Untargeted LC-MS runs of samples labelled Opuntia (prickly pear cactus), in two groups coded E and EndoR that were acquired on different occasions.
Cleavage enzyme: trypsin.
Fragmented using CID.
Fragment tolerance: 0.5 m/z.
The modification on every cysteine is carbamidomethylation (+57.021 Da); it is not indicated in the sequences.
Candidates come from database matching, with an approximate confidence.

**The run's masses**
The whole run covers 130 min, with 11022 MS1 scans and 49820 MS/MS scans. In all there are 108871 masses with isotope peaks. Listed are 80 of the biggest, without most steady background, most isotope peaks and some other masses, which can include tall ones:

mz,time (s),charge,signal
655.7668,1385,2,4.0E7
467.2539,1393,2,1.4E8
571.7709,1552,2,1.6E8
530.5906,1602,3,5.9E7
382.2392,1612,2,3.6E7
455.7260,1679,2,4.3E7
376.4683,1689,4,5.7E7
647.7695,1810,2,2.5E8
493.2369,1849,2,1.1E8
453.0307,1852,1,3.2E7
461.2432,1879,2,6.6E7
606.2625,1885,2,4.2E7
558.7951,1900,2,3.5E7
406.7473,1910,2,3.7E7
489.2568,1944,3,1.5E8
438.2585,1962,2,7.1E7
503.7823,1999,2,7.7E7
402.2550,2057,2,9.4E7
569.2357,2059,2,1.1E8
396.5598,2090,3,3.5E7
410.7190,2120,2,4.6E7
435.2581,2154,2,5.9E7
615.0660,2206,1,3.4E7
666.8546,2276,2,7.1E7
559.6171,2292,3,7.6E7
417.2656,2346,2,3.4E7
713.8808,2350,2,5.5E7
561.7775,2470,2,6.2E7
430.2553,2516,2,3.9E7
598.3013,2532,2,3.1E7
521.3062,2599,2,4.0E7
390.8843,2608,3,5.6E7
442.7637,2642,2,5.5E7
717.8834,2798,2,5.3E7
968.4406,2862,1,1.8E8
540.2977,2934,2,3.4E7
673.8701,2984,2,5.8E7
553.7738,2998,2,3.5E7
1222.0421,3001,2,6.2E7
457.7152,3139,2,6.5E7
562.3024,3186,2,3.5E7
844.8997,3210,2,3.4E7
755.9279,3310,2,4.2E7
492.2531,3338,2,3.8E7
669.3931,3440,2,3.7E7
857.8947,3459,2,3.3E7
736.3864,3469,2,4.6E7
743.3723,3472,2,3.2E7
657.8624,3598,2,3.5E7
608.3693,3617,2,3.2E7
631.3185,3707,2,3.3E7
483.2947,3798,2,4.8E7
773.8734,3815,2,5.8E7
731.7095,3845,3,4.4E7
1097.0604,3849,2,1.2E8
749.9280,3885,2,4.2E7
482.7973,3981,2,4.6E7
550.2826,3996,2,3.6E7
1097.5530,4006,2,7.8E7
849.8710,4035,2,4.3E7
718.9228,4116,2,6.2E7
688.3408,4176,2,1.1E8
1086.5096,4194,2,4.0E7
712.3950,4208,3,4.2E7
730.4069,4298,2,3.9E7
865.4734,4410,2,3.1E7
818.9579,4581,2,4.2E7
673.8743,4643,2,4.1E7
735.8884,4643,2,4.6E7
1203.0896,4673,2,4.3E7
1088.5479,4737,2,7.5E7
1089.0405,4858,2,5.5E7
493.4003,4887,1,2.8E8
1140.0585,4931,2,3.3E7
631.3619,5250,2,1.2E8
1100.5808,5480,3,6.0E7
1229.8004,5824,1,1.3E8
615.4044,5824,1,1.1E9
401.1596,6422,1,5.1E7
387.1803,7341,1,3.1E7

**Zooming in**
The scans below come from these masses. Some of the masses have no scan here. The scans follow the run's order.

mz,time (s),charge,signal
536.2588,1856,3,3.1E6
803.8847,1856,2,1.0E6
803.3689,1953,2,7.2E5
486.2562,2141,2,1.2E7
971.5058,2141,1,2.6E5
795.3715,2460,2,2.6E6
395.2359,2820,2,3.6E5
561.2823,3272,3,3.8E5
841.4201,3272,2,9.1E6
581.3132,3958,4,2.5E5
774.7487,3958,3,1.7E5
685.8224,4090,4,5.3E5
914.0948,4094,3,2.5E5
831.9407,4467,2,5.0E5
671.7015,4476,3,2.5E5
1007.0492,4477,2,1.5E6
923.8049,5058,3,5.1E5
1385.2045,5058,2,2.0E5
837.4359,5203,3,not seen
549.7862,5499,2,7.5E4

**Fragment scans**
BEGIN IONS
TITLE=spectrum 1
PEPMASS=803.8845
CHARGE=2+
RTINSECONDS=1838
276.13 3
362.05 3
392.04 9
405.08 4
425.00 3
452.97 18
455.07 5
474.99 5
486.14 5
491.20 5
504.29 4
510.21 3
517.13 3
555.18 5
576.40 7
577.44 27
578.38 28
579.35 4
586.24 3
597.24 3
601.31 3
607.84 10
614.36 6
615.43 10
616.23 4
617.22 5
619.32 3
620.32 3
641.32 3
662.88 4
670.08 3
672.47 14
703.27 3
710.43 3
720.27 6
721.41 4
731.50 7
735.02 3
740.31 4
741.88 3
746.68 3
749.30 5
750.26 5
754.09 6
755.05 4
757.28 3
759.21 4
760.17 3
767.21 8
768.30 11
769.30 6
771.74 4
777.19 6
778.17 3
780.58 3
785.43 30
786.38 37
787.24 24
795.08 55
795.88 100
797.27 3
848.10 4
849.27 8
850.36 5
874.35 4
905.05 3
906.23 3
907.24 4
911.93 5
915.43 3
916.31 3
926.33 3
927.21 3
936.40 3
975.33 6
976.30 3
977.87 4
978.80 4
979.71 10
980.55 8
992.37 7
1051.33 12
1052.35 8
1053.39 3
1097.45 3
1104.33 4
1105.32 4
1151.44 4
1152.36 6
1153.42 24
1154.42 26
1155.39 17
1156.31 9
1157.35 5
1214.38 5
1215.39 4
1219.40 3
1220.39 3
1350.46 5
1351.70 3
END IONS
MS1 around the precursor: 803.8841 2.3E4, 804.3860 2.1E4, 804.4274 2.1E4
Peak annotations: [(276.13, "y2"), (405.08, "y3"), (504.29, "y4"), (617.22, "y5"), (874.35, "y8"), (614.36, "b5-H2O"), (615.43, "b5-NH3"), (795.08, "precursor-H2O²⁺"), (616.23, "b5-NH3 M+1")]
Match: QKMDETGAELVEEK [high]

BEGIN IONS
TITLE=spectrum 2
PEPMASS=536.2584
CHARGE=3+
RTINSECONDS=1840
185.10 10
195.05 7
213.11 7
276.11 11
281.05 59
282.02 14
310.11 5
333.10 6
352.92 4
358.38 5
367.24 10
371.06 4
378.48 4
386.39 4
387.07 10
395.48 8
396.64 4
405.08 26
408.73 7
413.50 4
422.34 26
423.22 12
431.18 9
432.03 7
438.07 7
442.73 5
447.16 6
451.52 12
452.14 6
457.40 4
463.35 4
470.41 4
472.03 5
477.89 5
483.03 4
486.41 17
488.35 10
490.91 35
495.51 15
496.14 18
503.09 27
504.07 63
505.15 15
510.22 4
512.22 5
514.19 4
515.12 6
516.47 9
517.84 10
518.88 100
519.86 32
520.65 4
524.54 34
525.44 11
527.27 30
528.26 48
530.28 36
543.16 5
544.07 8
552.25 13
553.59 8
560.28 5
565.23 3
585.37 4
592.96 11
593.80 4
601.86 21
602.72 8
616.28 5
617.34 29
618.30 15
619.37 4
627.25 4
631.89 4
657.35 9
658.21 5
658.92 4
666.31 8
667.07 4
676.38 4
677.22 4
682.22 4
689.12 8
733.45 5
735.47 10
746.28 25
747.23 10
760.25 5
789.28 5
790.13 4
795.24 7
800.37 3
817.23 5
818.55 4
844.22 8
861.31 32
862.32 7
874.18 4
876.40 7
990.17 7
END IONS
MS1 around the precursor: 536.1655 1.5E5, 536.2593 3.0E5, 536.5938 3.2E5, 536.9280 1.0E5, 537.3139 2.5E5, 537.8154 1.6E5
The same neutral mass as scan 1, in a different charge state and at about the same time. The peaks in common include that scan's y2, y3, y4 and y5.
Peak annotations: [(276.11, "y2"), (405.08, "y3"), (504.07, "y4"), (617.34, "y5"), (746.28, "y6"), (488.35, "y9²⁺"), (503.09, "b4"), (367.24, "b6²⁺"), (861.31, "b8"), (431.18, "b8²⁺"), (496.14, "b9²⁺"), (552.25, "b10²⁺"), (601.86, "b11²⁺"), (371.06, "b3-NH3"), (844.22, "b8-NH3"), (422.34, "b8-H2O²⁺"), (657.35, "b12-H2O²⁺"), (530.28, "precursor-H2O³⁺"), (505.15, "y4 M+1"), (618.30, "y5 M+1"), (747.23, "y6 M+1"), (862.32, "b8 M+1")]
Match: QKMDETGAELVEEK [very high]

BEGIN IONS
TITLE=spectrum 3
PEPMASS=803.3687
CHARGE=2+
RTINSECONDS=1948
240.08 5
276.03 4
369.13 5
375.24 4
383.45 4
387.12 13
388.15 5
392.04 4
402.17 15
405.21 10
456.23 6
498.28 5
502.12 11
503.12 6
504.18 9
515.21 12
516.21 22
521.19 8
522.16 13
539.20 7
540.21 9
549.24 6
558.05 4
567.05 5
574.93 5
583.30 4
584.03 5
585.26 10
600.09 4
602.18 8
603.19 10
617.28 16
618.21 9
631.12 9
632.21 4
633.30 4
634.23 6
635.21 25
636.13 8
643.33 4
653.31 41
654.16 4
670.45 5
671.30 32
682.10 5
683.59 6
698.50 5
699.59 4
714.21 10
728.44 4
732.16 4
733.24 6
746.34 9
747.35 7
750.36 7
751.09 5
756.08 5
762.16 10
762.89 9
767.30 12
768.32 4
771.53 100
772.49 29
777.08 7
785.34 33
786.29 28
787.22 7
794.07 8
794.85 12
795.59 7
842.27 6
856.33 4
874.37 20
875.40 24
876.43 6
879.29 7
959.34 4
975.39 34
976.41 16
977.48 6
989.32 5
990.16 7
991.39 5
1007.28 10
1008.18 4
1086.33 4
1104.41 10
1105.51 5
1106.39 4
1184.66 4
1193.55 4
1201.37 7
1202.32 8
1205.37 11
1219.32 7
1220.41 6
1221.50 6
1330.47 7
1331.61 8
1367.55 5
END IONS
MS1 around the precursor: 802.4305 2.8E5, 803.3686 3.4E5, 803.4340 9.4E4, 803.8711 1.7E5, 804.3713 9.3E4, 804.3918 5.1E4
Relative to scan 2, this peptide measures about 1.03 Da lighter. The peaks in common include scan 2's y2, y3, y4, y5 and y6.
Peak annotations: [(276.03, "y2"), (405.21, "y3"), (504.18, "y4"), (617.28, "y5"), (746.34, "y6"), (874.37, "y8"), (975.39, "y9"), (1104.41, "y10"), (240.08, "b2"), (387.12, "b3"), (502.12, "b4"), (631.12, "b5"), (732.16, "b6"), (989.32, "b9"), (1330.47, "b12"), (856.33, "y8-H2O"), (369.13, "b3-H2O"), (714.21, "b6-H2O"), (842.27, "b8-H2O"), (603.19, "a5"), (632.21, "b5 M+1"), (976.41, "y9 M+1"), (1105.51, "y10 M+1")]
Match: (pyro)-QKM(ox)DETGAELVEEK [very high]

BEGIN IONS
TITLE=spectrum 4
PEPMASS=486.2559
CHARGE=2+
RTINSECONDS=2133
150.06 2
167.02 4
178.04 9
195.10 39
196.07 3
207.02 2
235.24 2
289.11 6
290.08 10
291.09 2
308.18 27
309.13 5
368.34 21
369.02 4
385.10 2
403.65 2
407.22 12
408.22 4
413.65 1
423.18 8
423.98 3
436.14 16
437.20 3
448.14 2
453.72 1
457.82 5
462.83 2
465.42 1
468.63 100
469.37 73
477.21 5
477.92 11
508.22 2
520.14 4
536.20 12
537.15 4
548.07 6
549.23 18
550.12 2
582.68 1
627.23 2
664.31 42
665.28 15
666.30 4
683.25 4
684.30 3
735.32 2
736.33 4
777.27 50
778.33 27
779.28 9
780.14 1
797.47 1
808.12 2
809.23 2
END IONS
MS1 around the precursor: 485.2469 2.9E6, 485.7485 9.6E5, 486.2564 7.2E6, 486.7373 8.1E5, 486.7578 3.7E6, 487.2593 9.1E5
Peak annotations: [(289.11, "y3"), (436.14, "y4"), (549.23, "y5"), (664.31, "y6"), (777.27, "y7"), (457.82, "y8²⁺"), (195.10, "b2"), (308.18, "b3"), (423.18, "b4"), (536.20, "b5"), (683.25, "b6"), (178.04, "b2-NH3"), (290.08, "b3-H2O"), (167.02, "a2"), (508.22, "a5"), (477.21, "precursor-H2O²⁺"), (437.20, "y4 M+1"), (537.15, "b5 M+1"), (550.12, "y5 M+1"), (778.33, "y7 M+1")]
Match: GHLDIFGGR [very high]

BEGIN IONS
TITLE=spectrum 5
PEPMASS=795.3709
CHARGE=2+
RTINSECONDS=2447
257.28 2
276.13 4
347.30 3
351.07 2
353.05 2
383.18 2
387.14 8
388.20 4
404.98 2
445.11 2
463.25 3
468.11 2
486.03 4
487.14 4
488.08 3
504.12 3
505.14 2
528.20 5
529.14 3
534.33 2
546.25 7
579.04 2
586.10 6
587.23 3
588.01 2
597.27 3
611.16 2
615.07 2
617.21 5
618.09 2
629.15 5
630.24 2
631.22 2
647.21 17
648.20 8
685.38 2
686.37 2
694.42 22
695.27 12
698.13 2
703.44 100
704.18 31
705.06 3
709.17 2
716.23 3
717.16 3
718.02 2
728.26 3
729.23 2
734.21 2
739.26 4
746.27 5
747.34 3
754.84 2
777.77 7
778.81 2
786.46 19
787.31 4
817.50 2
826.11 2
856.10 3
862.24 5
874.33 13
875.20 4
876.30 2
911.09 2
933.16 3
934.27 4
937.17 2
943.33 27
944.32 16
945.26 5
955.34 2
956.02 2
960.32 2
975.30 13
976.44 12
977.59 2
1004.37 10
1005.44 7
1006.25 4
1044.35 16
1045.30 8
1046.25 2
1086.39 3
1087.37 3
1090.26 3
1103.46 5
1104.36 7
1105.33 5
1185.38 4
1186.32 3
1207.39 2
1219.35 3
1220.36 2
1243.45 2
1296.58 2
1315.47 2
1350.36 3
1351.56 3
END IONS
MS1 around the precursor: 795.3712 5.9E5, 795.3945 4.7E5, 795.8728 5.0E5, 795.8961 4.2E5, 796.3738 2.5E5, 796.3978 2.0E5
Against scan 3, this peptide measures about 16.00 Da lighter. The peaks in common include scan 3's y2, y3, y4, y5, y6, y8, y9 and y10. Moved by the same mass: that scan's b5 to 615.07, b6 to 716.23.
Peak annotations: [(276.13, "y2"), (404.98, "y3"), (504.12, "y4"), (617.21, "y5"), (746.27, "y6"), (874.33, "y8"), (975.30, "y9"), (1104.36, "y10"), (1219.35, "y11"), (1350.36, "y12"), (615.07, "b5"), (716.23, "b6"), (1185.38, "b11"), (728.26, "y6-H2O"), (353.05, "b3-H2O"), (468.11, "b4-H2O"), (698.13, "b6-H2O"), (955.34, "b9-H2O"), (786.46, "precursor-H2O²⁺"), (618.09, "y5 M+1"), (747.34, "y6 M+1"), (875.20, "y8 M+1"), (1105.33, "y10 M+1"), (1186.32, "b11 M+1"), (1220.36, "y11 M+1")]
Match: (pyro)-QKMDETGAELVEEK [very high]

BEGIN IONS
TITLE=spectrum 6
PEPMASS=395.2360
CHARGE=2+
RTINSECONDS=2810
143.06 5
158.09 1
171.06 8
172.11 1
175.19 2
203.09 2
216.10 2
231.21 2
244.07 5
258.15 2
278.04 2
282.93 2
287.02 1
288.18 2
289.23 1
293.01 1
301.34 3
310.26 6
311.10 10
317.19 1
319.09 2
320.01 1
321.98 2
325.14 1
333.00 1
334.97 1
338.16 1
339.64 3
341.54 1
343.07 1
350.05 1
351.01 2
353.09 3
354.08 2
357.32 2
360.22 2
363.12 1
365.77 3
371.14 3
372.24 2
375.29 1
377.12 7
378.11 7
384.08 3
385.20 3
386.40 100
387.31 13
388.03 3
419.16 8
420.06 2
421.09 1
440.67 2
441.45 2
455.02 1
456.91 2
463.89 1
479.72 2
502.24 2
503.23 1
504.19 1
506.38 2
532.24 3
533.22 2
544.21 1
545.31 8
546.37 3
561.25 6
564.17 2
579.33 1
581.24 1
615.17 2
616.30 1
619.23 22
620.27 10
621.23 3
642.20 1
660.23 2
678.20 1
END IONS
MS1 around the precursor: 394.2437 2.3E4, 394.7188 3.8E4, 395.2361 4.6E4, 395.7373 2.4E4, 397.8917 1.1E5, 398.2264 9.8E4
Peak annotations: [(288.18, "y2"), (419.16, "y3"), (532.24, "y4"), (619.23, "y5"), (171.06, "b2"), (258.15, "b3"), (371.14, "b4"), (353.09, "b4-H2O"), (143.06, "a2"), (386.40, "precursor-H2O²⁺"), (420.06, "y3 M+1"), (620.27, "y5 M+1")]
Match: GLSLMLR [high]

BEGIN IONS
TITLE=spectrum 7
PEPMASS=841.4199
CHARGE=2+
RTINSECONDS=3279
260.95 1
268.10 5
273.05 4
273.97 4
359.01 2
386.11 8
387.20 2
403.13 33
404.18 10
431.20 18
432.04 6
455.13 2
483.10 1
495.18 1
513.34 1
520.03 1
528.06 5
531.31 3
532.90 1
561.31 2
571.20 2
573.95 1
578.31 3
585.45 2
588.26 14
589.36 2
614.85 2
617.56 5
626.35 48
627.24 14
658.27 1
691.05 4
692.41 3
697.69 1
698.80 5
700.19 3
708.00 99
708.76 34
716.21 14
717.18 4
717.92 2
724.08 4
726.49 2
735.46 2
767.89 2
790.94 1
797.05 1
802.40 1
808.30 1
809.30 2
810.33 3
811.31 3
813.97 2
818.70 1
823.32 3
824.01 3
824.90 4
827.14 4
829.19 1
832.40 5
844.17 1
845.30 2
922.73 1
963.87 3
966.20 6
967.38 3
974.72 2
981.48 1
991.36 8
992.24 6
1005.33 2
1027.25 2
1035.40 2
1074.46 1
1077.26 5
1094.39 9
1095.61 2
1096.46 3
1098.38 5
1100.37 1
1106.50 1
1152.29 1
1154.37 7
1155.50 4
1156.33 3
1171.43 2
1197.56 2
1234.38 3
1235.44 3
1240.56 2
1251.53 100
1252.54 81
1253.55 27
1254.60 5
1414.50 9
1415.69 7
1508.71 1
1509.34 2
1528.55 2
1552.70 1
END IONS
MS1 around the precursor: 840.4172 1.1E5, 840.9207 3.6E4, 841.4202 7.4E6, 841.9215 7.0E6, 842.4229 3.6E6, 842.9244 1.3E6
Peak annotations: [(403.13, "y3"), (531.31, "y4"), (588.26, "y5"), (716.21, "y6"), (991.36, "y8"), (1154.37, "y9"), (1251.53, "y10"), (626.35, "y10²⁺"), (1414.50, "y11"), (708.00, "y11²⁺"), (268.10, "b3"), (431.20, "b4"), (528.06, "b5"), (691.05, "b6"), (966.20, "b8"), (1094.39, "b9"), (273.05, "y2-NH3"), (386.11, "y3-NH3"), (1234.38, "y10-NH3"), (1077.26, "b9-NH3"), (810.33, "a7"), (832.40, "precursor-H2O²⁺"), (387.20, "y3-NH3 M+1"), (404.18, "y3 M+1"), (432.04, "b4 M+1"), (589.36, "y5 M+1"), (717.18, "y6 M+1"), (967.38, "b8 M+1"), (992.24, "y8 M+1"), (1155.50, "y9 M+1"), (1235.44, "y10-NH3 M+1"), (1252.54, "y10 M+1"), (1415.69, "y11 M+1")]
Match: GPIYPYFQQGQLDR [very high]

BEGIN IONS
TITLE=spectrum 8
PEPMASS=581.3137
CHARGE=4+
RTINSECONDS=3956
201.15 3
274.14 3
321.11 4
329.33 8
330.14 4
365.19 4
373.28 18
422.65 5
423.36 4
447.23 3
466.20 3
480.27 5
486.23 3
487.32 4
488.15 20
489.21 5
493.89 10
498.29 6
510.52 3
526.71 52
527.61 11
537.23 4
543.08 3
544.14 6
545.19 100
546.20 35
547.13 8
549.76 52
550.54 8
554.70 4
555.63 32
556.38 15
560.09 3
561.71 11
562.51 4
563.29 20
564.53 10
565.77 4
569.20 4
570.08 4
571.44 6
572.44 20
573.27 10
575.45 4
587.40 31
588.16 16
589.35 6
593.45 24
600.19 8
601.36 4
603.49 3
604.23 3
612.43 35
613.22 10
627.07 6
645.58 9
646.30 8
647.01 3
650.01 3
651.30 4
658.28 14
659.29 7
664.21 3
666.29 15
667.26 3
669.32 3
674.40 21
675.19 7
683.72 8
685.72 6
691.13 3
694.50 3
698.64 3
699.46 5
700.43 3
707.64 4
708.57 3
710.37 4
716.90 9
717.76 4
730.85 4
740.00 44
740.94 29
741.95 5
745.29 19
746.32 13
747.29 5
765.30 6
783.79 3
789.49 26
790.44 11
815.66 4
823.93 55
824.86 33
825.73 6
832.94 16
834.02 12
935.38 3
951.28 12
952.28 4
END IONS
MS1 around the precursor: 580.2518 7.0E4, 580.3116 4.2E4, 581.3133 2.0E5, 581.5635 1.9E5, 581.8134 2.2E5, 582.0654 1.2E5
Peak annotations: [(274.14, "y2"), (488.15, "y4"), (545.19, "y5"), (658.28, "y6"), (745.29, "y7"), (447.23, "b4"), (740.00, "b13²⁺"), (789.49, "b14²⁺"), (526.71, "b14³⁺"), (832.94, "b15²⁺"), (555.63, "b15³⁺"), (593.45, "b16³⁺"), (612.43, "b17³⁺"), (716.90, "b20³⁺"), (823.93, "b15-H2O²⁺"), (373.28, "y3 or y7²⁺"), (674.40, "b12²⁺ or b6"), (489.21, "y4 M+1"), (546.20, "y5 M+1"), (659.29, "y6 M+1")]
Match: HIPVINDKEMIGMVSIGDVVR [very high]

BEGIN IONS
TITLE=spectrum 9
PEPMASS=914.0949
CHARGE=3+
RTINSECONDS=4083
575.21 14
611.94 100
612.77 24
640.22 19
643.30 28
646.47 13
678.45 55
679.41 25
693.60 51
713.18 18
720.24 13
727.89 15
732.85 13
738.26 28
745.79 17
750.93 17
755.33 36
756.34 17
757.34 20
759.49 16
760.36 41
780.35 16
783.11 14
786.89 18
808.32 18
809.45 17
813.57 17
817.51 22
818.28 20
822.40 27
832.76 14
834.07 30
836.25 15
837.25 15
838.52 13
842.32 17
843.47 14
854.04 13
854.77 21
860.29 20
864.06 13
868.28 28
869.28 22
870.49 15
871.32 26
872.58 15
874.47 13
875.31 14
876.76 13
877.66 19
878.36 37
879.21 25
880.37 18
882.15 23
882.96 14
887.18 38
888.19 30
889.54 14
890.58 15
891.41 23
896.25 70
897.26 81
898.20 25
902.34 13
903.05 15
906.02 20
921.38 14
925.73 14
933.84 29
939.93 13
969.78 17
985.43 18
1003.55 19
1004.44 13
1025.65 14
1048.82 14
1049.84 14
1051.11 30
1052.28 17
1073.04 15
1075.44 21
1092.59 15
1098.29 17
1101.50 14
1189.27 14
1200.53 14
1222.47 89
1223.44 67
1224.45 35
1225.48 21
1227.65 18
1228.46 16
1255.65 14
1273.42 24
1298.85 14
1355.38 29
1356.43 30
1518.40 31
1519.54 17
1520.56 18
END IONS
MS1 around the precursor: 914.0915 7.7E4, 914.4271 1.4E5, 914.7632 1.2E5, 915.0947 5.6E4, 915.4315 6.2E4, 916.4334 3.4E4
Peak annotations: [(640.22, "y5"), (755.33, "y6"), (868.28, "y7"), (1222.47, "y10"), (611.94, "y10²⁺"), (693.60, "y11²⁺"), (757.34, "y13²⁺"), (1098.29, "b8"), (1355.38, "b11"), (678.45, "b11²⁺"), (1518.40, "b12"), (808.32, "b13²⁺"), (1051.11, "b17²⁺"), (1200.53, "b19²⁺"), (756.34, "y6 M+1"), (1223.44, "y10 M+1"), (1356.43, "b11 M+1"), (1519.54, "b12 M+1")]
Match: ERPEFYFEEGAYPEQIDWLGHK [very high]

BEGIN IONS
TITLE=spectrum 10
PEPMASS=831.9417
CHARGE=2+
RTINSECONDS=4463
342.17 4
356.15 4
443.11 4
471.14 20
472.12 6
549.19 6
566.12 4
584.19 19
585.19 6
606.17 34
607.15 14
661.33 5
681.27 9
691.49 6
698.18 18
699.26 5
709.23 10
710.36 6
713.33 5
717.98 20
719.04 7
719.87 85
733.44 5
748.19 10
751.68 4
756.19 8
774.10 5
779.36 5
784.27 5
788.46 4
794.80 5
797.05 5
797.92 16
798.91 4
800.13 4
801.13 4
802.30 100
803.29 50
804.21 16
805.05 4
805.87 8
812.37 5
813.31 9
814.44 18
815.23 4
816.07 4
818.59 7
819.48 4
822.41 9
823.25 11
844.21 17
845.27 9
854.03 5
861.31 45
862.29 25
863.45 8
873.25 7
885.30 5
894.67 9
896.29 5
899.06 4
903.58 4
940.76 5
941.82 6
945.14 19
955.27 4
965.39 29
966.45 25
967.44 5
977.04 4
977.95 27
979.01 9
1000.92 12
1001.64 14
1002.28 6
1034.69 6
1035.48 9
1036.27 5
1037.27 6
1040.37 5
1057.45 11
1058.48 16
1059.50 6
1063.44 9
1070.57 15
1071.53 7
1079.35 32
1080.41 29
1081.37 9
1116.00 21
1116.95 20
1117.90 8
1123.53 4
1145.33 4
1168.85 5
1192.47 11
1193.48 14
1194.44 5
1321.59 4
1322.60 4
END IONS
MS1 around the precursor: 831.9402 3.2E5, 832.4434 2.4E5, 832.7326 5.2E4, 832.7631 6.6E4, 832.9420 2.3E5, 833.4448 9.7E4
Peak annotations: [(549.19, "y5"), (606.17, "y6"), (802.30, "y8"), (965.39, "y9"), (1079.35, "y10"), (1192.47, "y11"), (1321.59, "y12"), (717.98, "y13²⁺"), (342.17, "b3"), (471.14, "b4"), (584.19, "b5"), (698.18, "b6"), (861.31, "b7"), (1057.45, "b9"), (784.27, "y8-H2O"), (566.12, "b5-H2O"), (681.27, "b6-NH3"), (844.21, "b7-NH3"), (1040.37, "b9-NH3"), (1193.48, "b11-H2O"), (443.11, "a4"), (472.12, "b4 M+1"), (585.19, "b5 M+1"), (607.15, "y6 M+1"), (699.26, "b6 M+1"), (803.29, "y8 M+1"), (845.27, "b7-NH3 M+1"), (862.29, "b7 M+1"), (1322.60, "y12 M+1")]
Match: DILEINYPVGPFGTK [very high]

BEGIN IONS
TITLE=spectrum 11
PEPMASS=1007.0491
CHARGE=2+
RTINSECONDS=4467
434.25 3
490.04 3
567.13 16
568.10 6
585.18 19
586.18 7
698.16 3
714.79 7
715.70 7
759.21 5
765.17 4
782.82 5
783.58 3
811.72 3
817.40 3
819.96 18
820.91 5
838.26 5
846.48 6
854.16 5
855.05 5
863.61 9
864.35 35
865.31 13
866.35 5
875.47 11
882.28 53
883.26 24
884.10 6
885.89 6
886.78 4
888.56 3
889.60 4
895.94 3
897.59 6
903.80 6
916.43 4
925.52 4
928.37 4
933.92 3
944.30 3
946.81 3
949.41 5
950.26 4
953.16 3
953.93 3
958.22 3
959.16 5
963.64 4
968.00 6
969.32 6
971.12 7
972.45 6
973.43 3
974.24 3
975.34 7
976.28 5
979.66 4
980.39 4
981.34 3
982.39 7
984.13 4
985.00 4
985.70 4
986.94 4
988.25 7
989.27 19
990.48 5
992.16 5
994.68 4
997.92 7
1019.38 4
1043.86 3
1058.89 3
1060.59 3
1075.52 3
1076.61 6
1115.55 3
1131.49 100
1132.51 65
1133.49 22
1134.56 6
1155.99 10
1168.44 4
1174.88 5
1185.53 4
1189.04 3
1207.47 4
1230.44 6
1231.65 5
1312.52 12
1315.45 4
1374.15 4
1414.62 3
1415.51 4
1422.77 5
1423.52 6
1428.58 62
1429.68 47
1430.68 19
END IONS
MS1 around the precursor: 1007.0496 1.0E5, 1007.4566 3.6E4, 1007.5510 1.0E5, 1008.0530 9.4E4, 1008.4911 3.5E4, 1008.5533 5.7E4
Peak annotations: [(1131.49, "y11"), (1428.58, "y14"), (819.96, "y16²⁺"), (863.61, "y17²⁺"), (585.18, "b6"), (882.28, "b9"), (567.13, "b6-H2O"), (765.17, "b8-H2O"), (864.35, "b9-H2O"), (568.10, "b6-H2O M+1"), (586.18, "b6 M+1"), (865.31, "b9-H2O M+1"), (883.26, "b9 M+1"), (1132.51, "y11 M+1"), (1429.68, "y14 M+1")]
Match: ATDSPLPTVPGYDVAGLVIK [high]

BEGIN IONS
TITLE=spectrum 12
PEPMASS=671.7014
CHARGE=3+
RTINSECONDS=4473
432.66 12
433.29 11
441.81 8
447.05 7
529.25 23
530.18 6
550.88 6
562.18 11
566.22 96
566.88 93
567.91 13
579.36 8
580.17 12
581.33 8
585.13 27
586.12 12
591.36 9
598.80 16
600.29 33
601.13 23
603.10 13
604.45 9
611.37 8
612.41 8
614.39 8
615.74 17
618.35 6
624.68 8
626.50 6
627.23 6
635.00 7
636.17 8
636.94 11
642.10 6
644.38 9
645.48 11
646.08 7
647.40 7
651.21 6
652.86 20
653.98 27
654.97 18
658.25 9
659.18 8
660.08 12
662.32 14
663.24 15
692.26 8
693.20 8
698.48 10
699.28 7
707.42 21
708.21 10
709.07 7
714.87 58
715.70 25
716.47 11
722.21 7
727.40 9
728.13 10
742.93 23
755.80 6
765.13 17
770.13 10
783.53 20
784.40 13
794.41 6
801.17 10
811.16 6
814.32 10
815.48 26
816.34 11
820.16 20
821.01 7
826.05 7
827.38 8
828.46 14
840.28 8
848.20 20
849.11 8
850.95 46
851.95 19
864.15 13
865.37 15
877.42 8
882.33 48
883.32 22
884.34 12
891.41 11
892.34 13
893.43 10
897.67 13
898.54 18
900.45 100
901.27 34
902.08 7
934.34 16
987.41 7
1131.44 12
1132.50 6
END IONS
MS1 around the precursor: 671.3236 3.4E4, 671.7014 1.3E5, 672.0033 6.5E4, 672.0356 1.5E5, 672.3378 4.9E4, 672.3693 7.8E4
Same neutral mass as scan 11, in a different charge state and at about the same time. Shared peaks include that scan's b6, b9, y11 and y16²⁺.
Peak annotations: [(529.25, "y5"), (600.29, "y6"), (814.32, "y8"), (1131.44, "y11"), (566.22, "y11²⁺"), (615.74, "y12²⁺"), (714.87, "y14²⁺"), (820.16, "y16²⁺"), (585.13, "b6"), (882.33, "b9"), (707.42, "b14²⁺"), (742.93, "b15²⁺"), (877.42, "b18²⁺"), (530.18, "y5 M+1"), (586.12, "b6 M+1"), (883.32, "b9 M+1"), (1132.50, "y11 M+1")]
Match: ATDSPLPTVPGYDVAGLVIK [high]

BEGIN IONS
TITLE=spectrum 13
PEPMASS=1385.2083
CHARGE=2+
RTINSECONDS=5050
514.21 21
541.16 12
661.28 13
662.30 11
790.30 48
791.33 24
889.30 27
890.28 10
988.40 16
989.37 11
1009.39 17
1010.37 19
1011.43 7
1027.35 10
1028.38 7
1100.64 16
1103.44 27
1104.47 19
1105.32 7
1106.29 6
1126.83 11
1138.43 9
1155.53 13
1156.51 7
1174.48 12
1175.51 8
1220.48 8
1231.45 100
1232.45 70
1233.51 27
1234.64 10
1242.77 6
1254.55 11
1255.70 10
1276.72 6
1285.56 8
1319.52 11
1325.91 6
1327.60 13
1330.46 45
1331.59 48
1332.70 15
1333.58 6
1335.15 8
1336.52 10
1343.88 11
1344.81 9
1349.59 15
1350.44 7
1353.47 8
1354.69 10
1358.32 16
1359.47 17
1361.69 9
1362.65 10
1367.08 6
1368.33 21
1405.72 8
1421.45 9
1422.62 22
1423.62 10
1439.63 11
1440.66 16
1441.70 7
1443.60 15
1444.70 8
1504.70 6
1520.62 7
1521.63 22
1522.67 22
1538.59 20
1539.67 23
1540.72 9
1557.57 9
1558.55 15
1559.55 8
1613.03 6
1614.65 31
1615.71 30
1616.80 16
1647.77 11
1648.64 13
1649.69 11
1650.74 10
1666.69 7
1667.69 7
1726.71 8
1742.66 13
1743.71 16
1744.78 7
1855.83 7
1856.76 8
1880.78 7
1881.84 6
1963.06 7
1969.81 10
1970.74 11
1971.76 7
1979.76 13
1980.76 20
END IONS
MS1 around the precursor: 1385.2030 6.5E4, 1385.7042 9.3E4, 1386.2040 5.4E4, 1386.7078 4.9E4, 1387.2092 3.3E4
Peak annotations: [(514.21, "y4"), (661.28, "y5"), (790.30, "y6"), (889.30, "y7"), (988.40, "y8"), (1103.44, "y9"), (1174.48, "y10"), (1231.45, "y11"), (1330.46, "y12"), (1443.60, "y13"), (1557.57, "y14"), (1614.65, "y15"), (1742.66, "y16"), (1855.83, "y17"), (1969.81, "y18"), (1027.35, "b9"), (1155.53, "b10"), (1439.63, "b13"), (1538.59, "b14"), (1666.69, "b16"), (1880.78, "b18"), (1979.76, "b19"), (1539.67, "y14-H2O"), (541.16, "b5-H2O"), (1009.39, "b9-H2O"), (1010.37, "b9-NH3"), (1138.43, "b10-NH3"), (1422.62, "b13-NH3"), (1520.62, "b14-H2O"), (1521.63, "b14-NH3"), (1648.64, "b16-H2O"), (791.33, "y6 M+1"), (890.28, "y7 M+1"), (989.37, "y8 M+1"), (1011.43, "b9-NH3 M+1"), (1028.38, "b9 M+1"), (1104.47, "y9 M+1"), (1175.51, "y10 M+1"), (1232.45, "y11 M+1"), (1423.62, "b13-NH3 M+1"), (1444.70, "y13 M+1"), (1522.67, "b14-NH3 M+1"), (1540.72, "y14-H2O M+1"), (1615.71, "y15 M+1"), (1667.69, "b16 M+1"), (1743.71, "y16 M+1"), (1856.76, "y17 M+1"), (1881.84, "b18 M+1"), (1970.74, "y18 M+1")]
Match: EAMNILQNLQGNIVGADVVEFNPQR [very high]

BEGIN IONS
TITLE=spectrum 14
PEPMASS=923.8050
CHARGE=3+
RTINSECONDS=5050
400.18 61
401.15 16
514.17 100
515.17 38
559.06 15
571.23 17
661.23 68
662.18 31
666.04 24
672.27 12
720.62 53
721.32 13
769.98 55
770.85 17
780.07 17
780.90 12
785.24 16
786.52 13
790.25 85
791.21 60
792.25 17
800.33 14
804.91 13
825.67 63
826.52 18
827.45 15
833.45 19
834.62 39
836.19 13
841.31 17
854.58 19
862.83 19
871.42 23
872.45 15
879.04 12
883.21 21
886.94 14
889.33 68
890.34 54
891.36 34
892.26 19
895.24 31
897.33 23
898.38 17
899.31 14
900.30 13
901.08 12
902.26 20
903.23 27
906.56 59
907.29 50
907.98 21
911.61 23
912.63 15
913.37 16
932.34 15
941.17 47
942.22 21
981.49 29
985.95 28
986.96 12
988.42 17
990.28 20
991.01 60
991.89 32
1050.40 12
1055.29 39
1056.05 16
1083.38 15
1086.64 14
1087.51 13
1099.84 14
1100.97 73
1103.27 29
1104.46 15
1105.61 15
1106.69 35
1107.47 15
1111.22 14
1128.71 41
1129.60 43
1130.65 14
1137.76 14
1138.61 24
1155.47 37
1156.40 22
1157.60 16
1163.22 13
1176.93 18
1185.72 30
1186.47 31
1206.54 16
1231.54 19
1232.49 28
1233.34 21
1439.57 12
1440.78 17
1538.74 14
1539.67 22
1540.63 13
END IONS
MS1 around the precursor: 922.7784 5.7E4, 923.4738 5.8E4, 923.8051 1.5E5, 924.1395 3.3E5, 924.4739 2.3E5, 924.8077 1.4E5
The same neutral mass as scan 13, at another charge and at about the same time. Recurring here: scan 13's b13, b14, y4, y5, y6, y7, y8 and y11.
Peak annotations: [(400.18, "y3"), (514.17, "y4"), (661.23, "y5"), (790.25, "y6"), (889.33, "y7"), (988.42, "y8"), (1231.54, "y11"), (666.04, "y12²⁺"), (985.95, "y18²⁺"), (559.06, "b5"), (672.27, "b6"), (800.33, "b7"), (1155.47, "b10"), (1439.57, "b13"), (720.62, "b13²⁺"), (1538.74, "b14"), (769.98, "b14²⁺"), (941.17, "b18²⁺"), (991.01, "b19²⁺"), (1055.29, "b20²⁺"), (1128.71, "b21²⁺"), (1185.72, "b22²⁺"), (897.33, "b8-NH3"), (401.15, "y3 M+1"), (515.17, "y4 M+1"), (662.18, "y5 M+1"), (1156.40, "b10 M+1")]
Match: EAMNILQNLQGNIVGADVVEFNPQR [very high]

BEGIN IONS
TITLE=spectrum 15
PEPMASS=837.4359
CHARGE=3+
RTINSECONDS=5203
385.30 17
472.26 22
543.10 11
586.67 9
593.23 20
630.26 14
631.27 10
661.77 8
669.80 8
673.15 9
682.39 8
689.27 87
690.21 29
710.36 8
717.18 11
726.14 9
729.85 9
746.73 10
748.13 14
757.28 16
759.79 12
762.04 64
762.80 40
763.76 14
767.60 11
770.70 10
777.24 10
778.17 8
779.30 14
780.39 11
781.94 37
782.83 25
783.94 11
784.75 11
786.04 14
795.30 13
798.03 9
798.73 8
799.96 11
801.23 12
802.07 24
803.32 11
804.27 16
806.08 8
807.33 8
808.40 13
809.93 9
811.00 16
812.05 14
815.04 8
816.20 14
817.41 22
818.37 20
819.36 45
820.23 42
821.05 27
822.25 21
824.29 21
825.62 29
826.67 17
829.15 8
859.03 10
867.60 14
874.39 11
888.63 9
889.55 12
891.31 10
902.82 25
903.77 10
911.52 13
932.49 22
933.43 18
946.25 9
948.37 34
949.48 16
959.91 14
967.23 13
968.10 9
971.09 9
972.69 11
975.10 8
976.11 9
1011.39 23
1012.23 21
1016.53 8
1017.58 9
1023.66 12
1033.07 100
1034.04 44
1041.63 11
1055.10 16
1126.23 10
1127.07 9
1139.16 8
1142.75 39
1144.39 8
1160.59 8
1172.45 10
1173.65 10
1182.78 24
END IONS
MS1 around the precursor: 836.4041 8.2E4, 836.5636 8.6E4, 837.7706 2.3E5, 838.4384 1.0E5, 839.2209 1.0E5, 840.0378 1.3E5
Peak annotations: [(593.23, "y5"), (891.31, "y8"), (948.37, "y9"), (669.80, "y12²⁺"), (819.36, "y16²⁺"), (867.60, "y17²⁺"), (777.24, "b7"), (1016.53, "b10"), (1172.45, "b12"), (586.67, "b12²⁺"), (781.94, "b15²⁺"), (1033.07, "b20²⁺"), (1126.23, "b22²⁺"), (1182.78, "b23²⁺"), (949.48, "y9 M+1")]
Match: YGNIEISPAAGVLNYGQGLFEGLK [high]

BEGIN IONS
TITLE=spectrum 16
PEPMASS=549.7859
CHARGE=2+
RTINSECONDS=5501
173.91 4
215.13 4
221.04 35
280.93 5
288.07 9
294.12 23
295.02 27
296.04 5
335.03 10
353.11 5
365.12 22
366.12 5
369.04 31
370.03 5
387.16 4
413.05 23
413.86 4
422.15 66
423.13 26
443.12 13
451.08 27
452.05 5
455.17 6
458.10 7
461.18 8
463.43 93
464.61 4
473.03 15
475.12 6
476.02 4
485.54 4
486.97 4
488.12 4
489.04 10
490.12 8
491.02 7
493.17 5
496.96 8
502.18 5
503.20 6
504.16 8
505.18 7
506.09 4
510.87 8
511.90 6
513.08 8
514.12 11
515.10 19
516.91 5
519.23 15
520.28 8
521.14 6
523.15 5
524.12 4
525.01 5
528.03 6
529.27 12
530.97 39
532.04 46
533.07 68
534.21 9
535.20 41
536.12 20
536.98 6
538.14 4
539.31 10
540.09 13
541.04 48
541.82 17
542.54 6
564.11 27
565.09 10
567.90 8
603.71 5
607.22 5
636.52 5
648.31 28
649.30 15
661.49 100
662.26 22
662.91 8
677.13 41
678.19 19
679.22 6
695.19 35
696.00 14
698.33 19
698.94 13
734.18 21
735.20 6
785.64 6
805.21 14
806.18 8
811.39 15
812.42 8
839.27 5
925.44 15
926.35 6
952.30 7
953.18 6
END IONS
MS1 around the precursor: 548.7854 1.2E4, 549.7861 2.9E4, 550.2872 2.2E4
Peak annotations: [(294.12, "y2"), (365.12, "y3"), (422.15, "y4"), (535.20, "y5"), (648.31, "y6"), (811.39, "y7"), (925.44, "y8"), (463.43, "y8²⁺"), (173.91, "b1"), (288.07, "b2"), (451.08, "b3"), (564.11, "b4"), (677.13, "b5"), (734.18, "b6"), (805.21, "b7"), (952.30, "b8"), (541.04, "precursor-H2O²⁺"), (366.12, "y3 M+1"), (452.05, "b3 M+1"), (565.09, "b4 M+1"), (649.30, "y6 M+1"), (678.19, "b5 M+1"), (735.20, "b6 M+1"), (806.18, "b7 M+1"), (812.42, "y7 M+1"), (926.35, "y8 M+1")]
Match: (ac)-MNYIIGAFK [very low] / (ac)-MNYLLGAFK [very low] / (ac)-MNYILGAFK [very low]

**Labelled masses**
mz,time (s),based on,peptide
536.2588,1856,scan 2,QKMDETGAELVEEK
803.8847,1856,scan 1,QKMDETGAELVEEK
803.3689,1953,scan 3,(pyro)-QKM(ox)DETGAELVEEK
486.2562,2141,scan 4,GHLDIFGGR
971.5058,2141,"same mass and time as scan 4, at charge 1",GHLDIFGGR
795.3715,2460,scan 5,(pyro)-QKMDETGAELVEEK
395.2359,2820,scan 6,GLSLMLR
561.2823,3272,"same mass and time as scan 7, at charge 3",GPIYPYFQQGQLDR
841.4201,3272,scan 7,GPIYPYFQQGQLDR
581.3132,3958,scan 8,HIPVINDKEMIGMVSIGDVVR
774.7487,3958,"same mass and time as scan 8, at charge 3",HIPVINDKEMIGMVSIGDVVR
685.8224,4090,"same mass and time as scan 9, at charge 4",ERPEFYFEEGAYPEQIDWLGHK
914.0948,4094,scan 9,ERPEFYFEEGAYPEQIDWLGHK
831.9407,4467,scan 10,DILEINYPVGPFGTK
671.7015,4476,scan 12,ATDSPLPTVPGYDVAGLVIK
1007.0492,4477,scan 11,ATDSPLPTVPGYDVAGLVIK
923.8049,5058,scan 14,EAMNILQNLQGNIVGADVVEFNPQR
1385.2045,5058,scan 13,EAMNILQNLQGNIVGADVVEFNPQR
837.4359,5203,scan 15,YGNIEISPAAGVLNYGQGLFEGLK
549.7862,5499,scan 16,(ac)-MNYIIGAFK (I or L uncertain)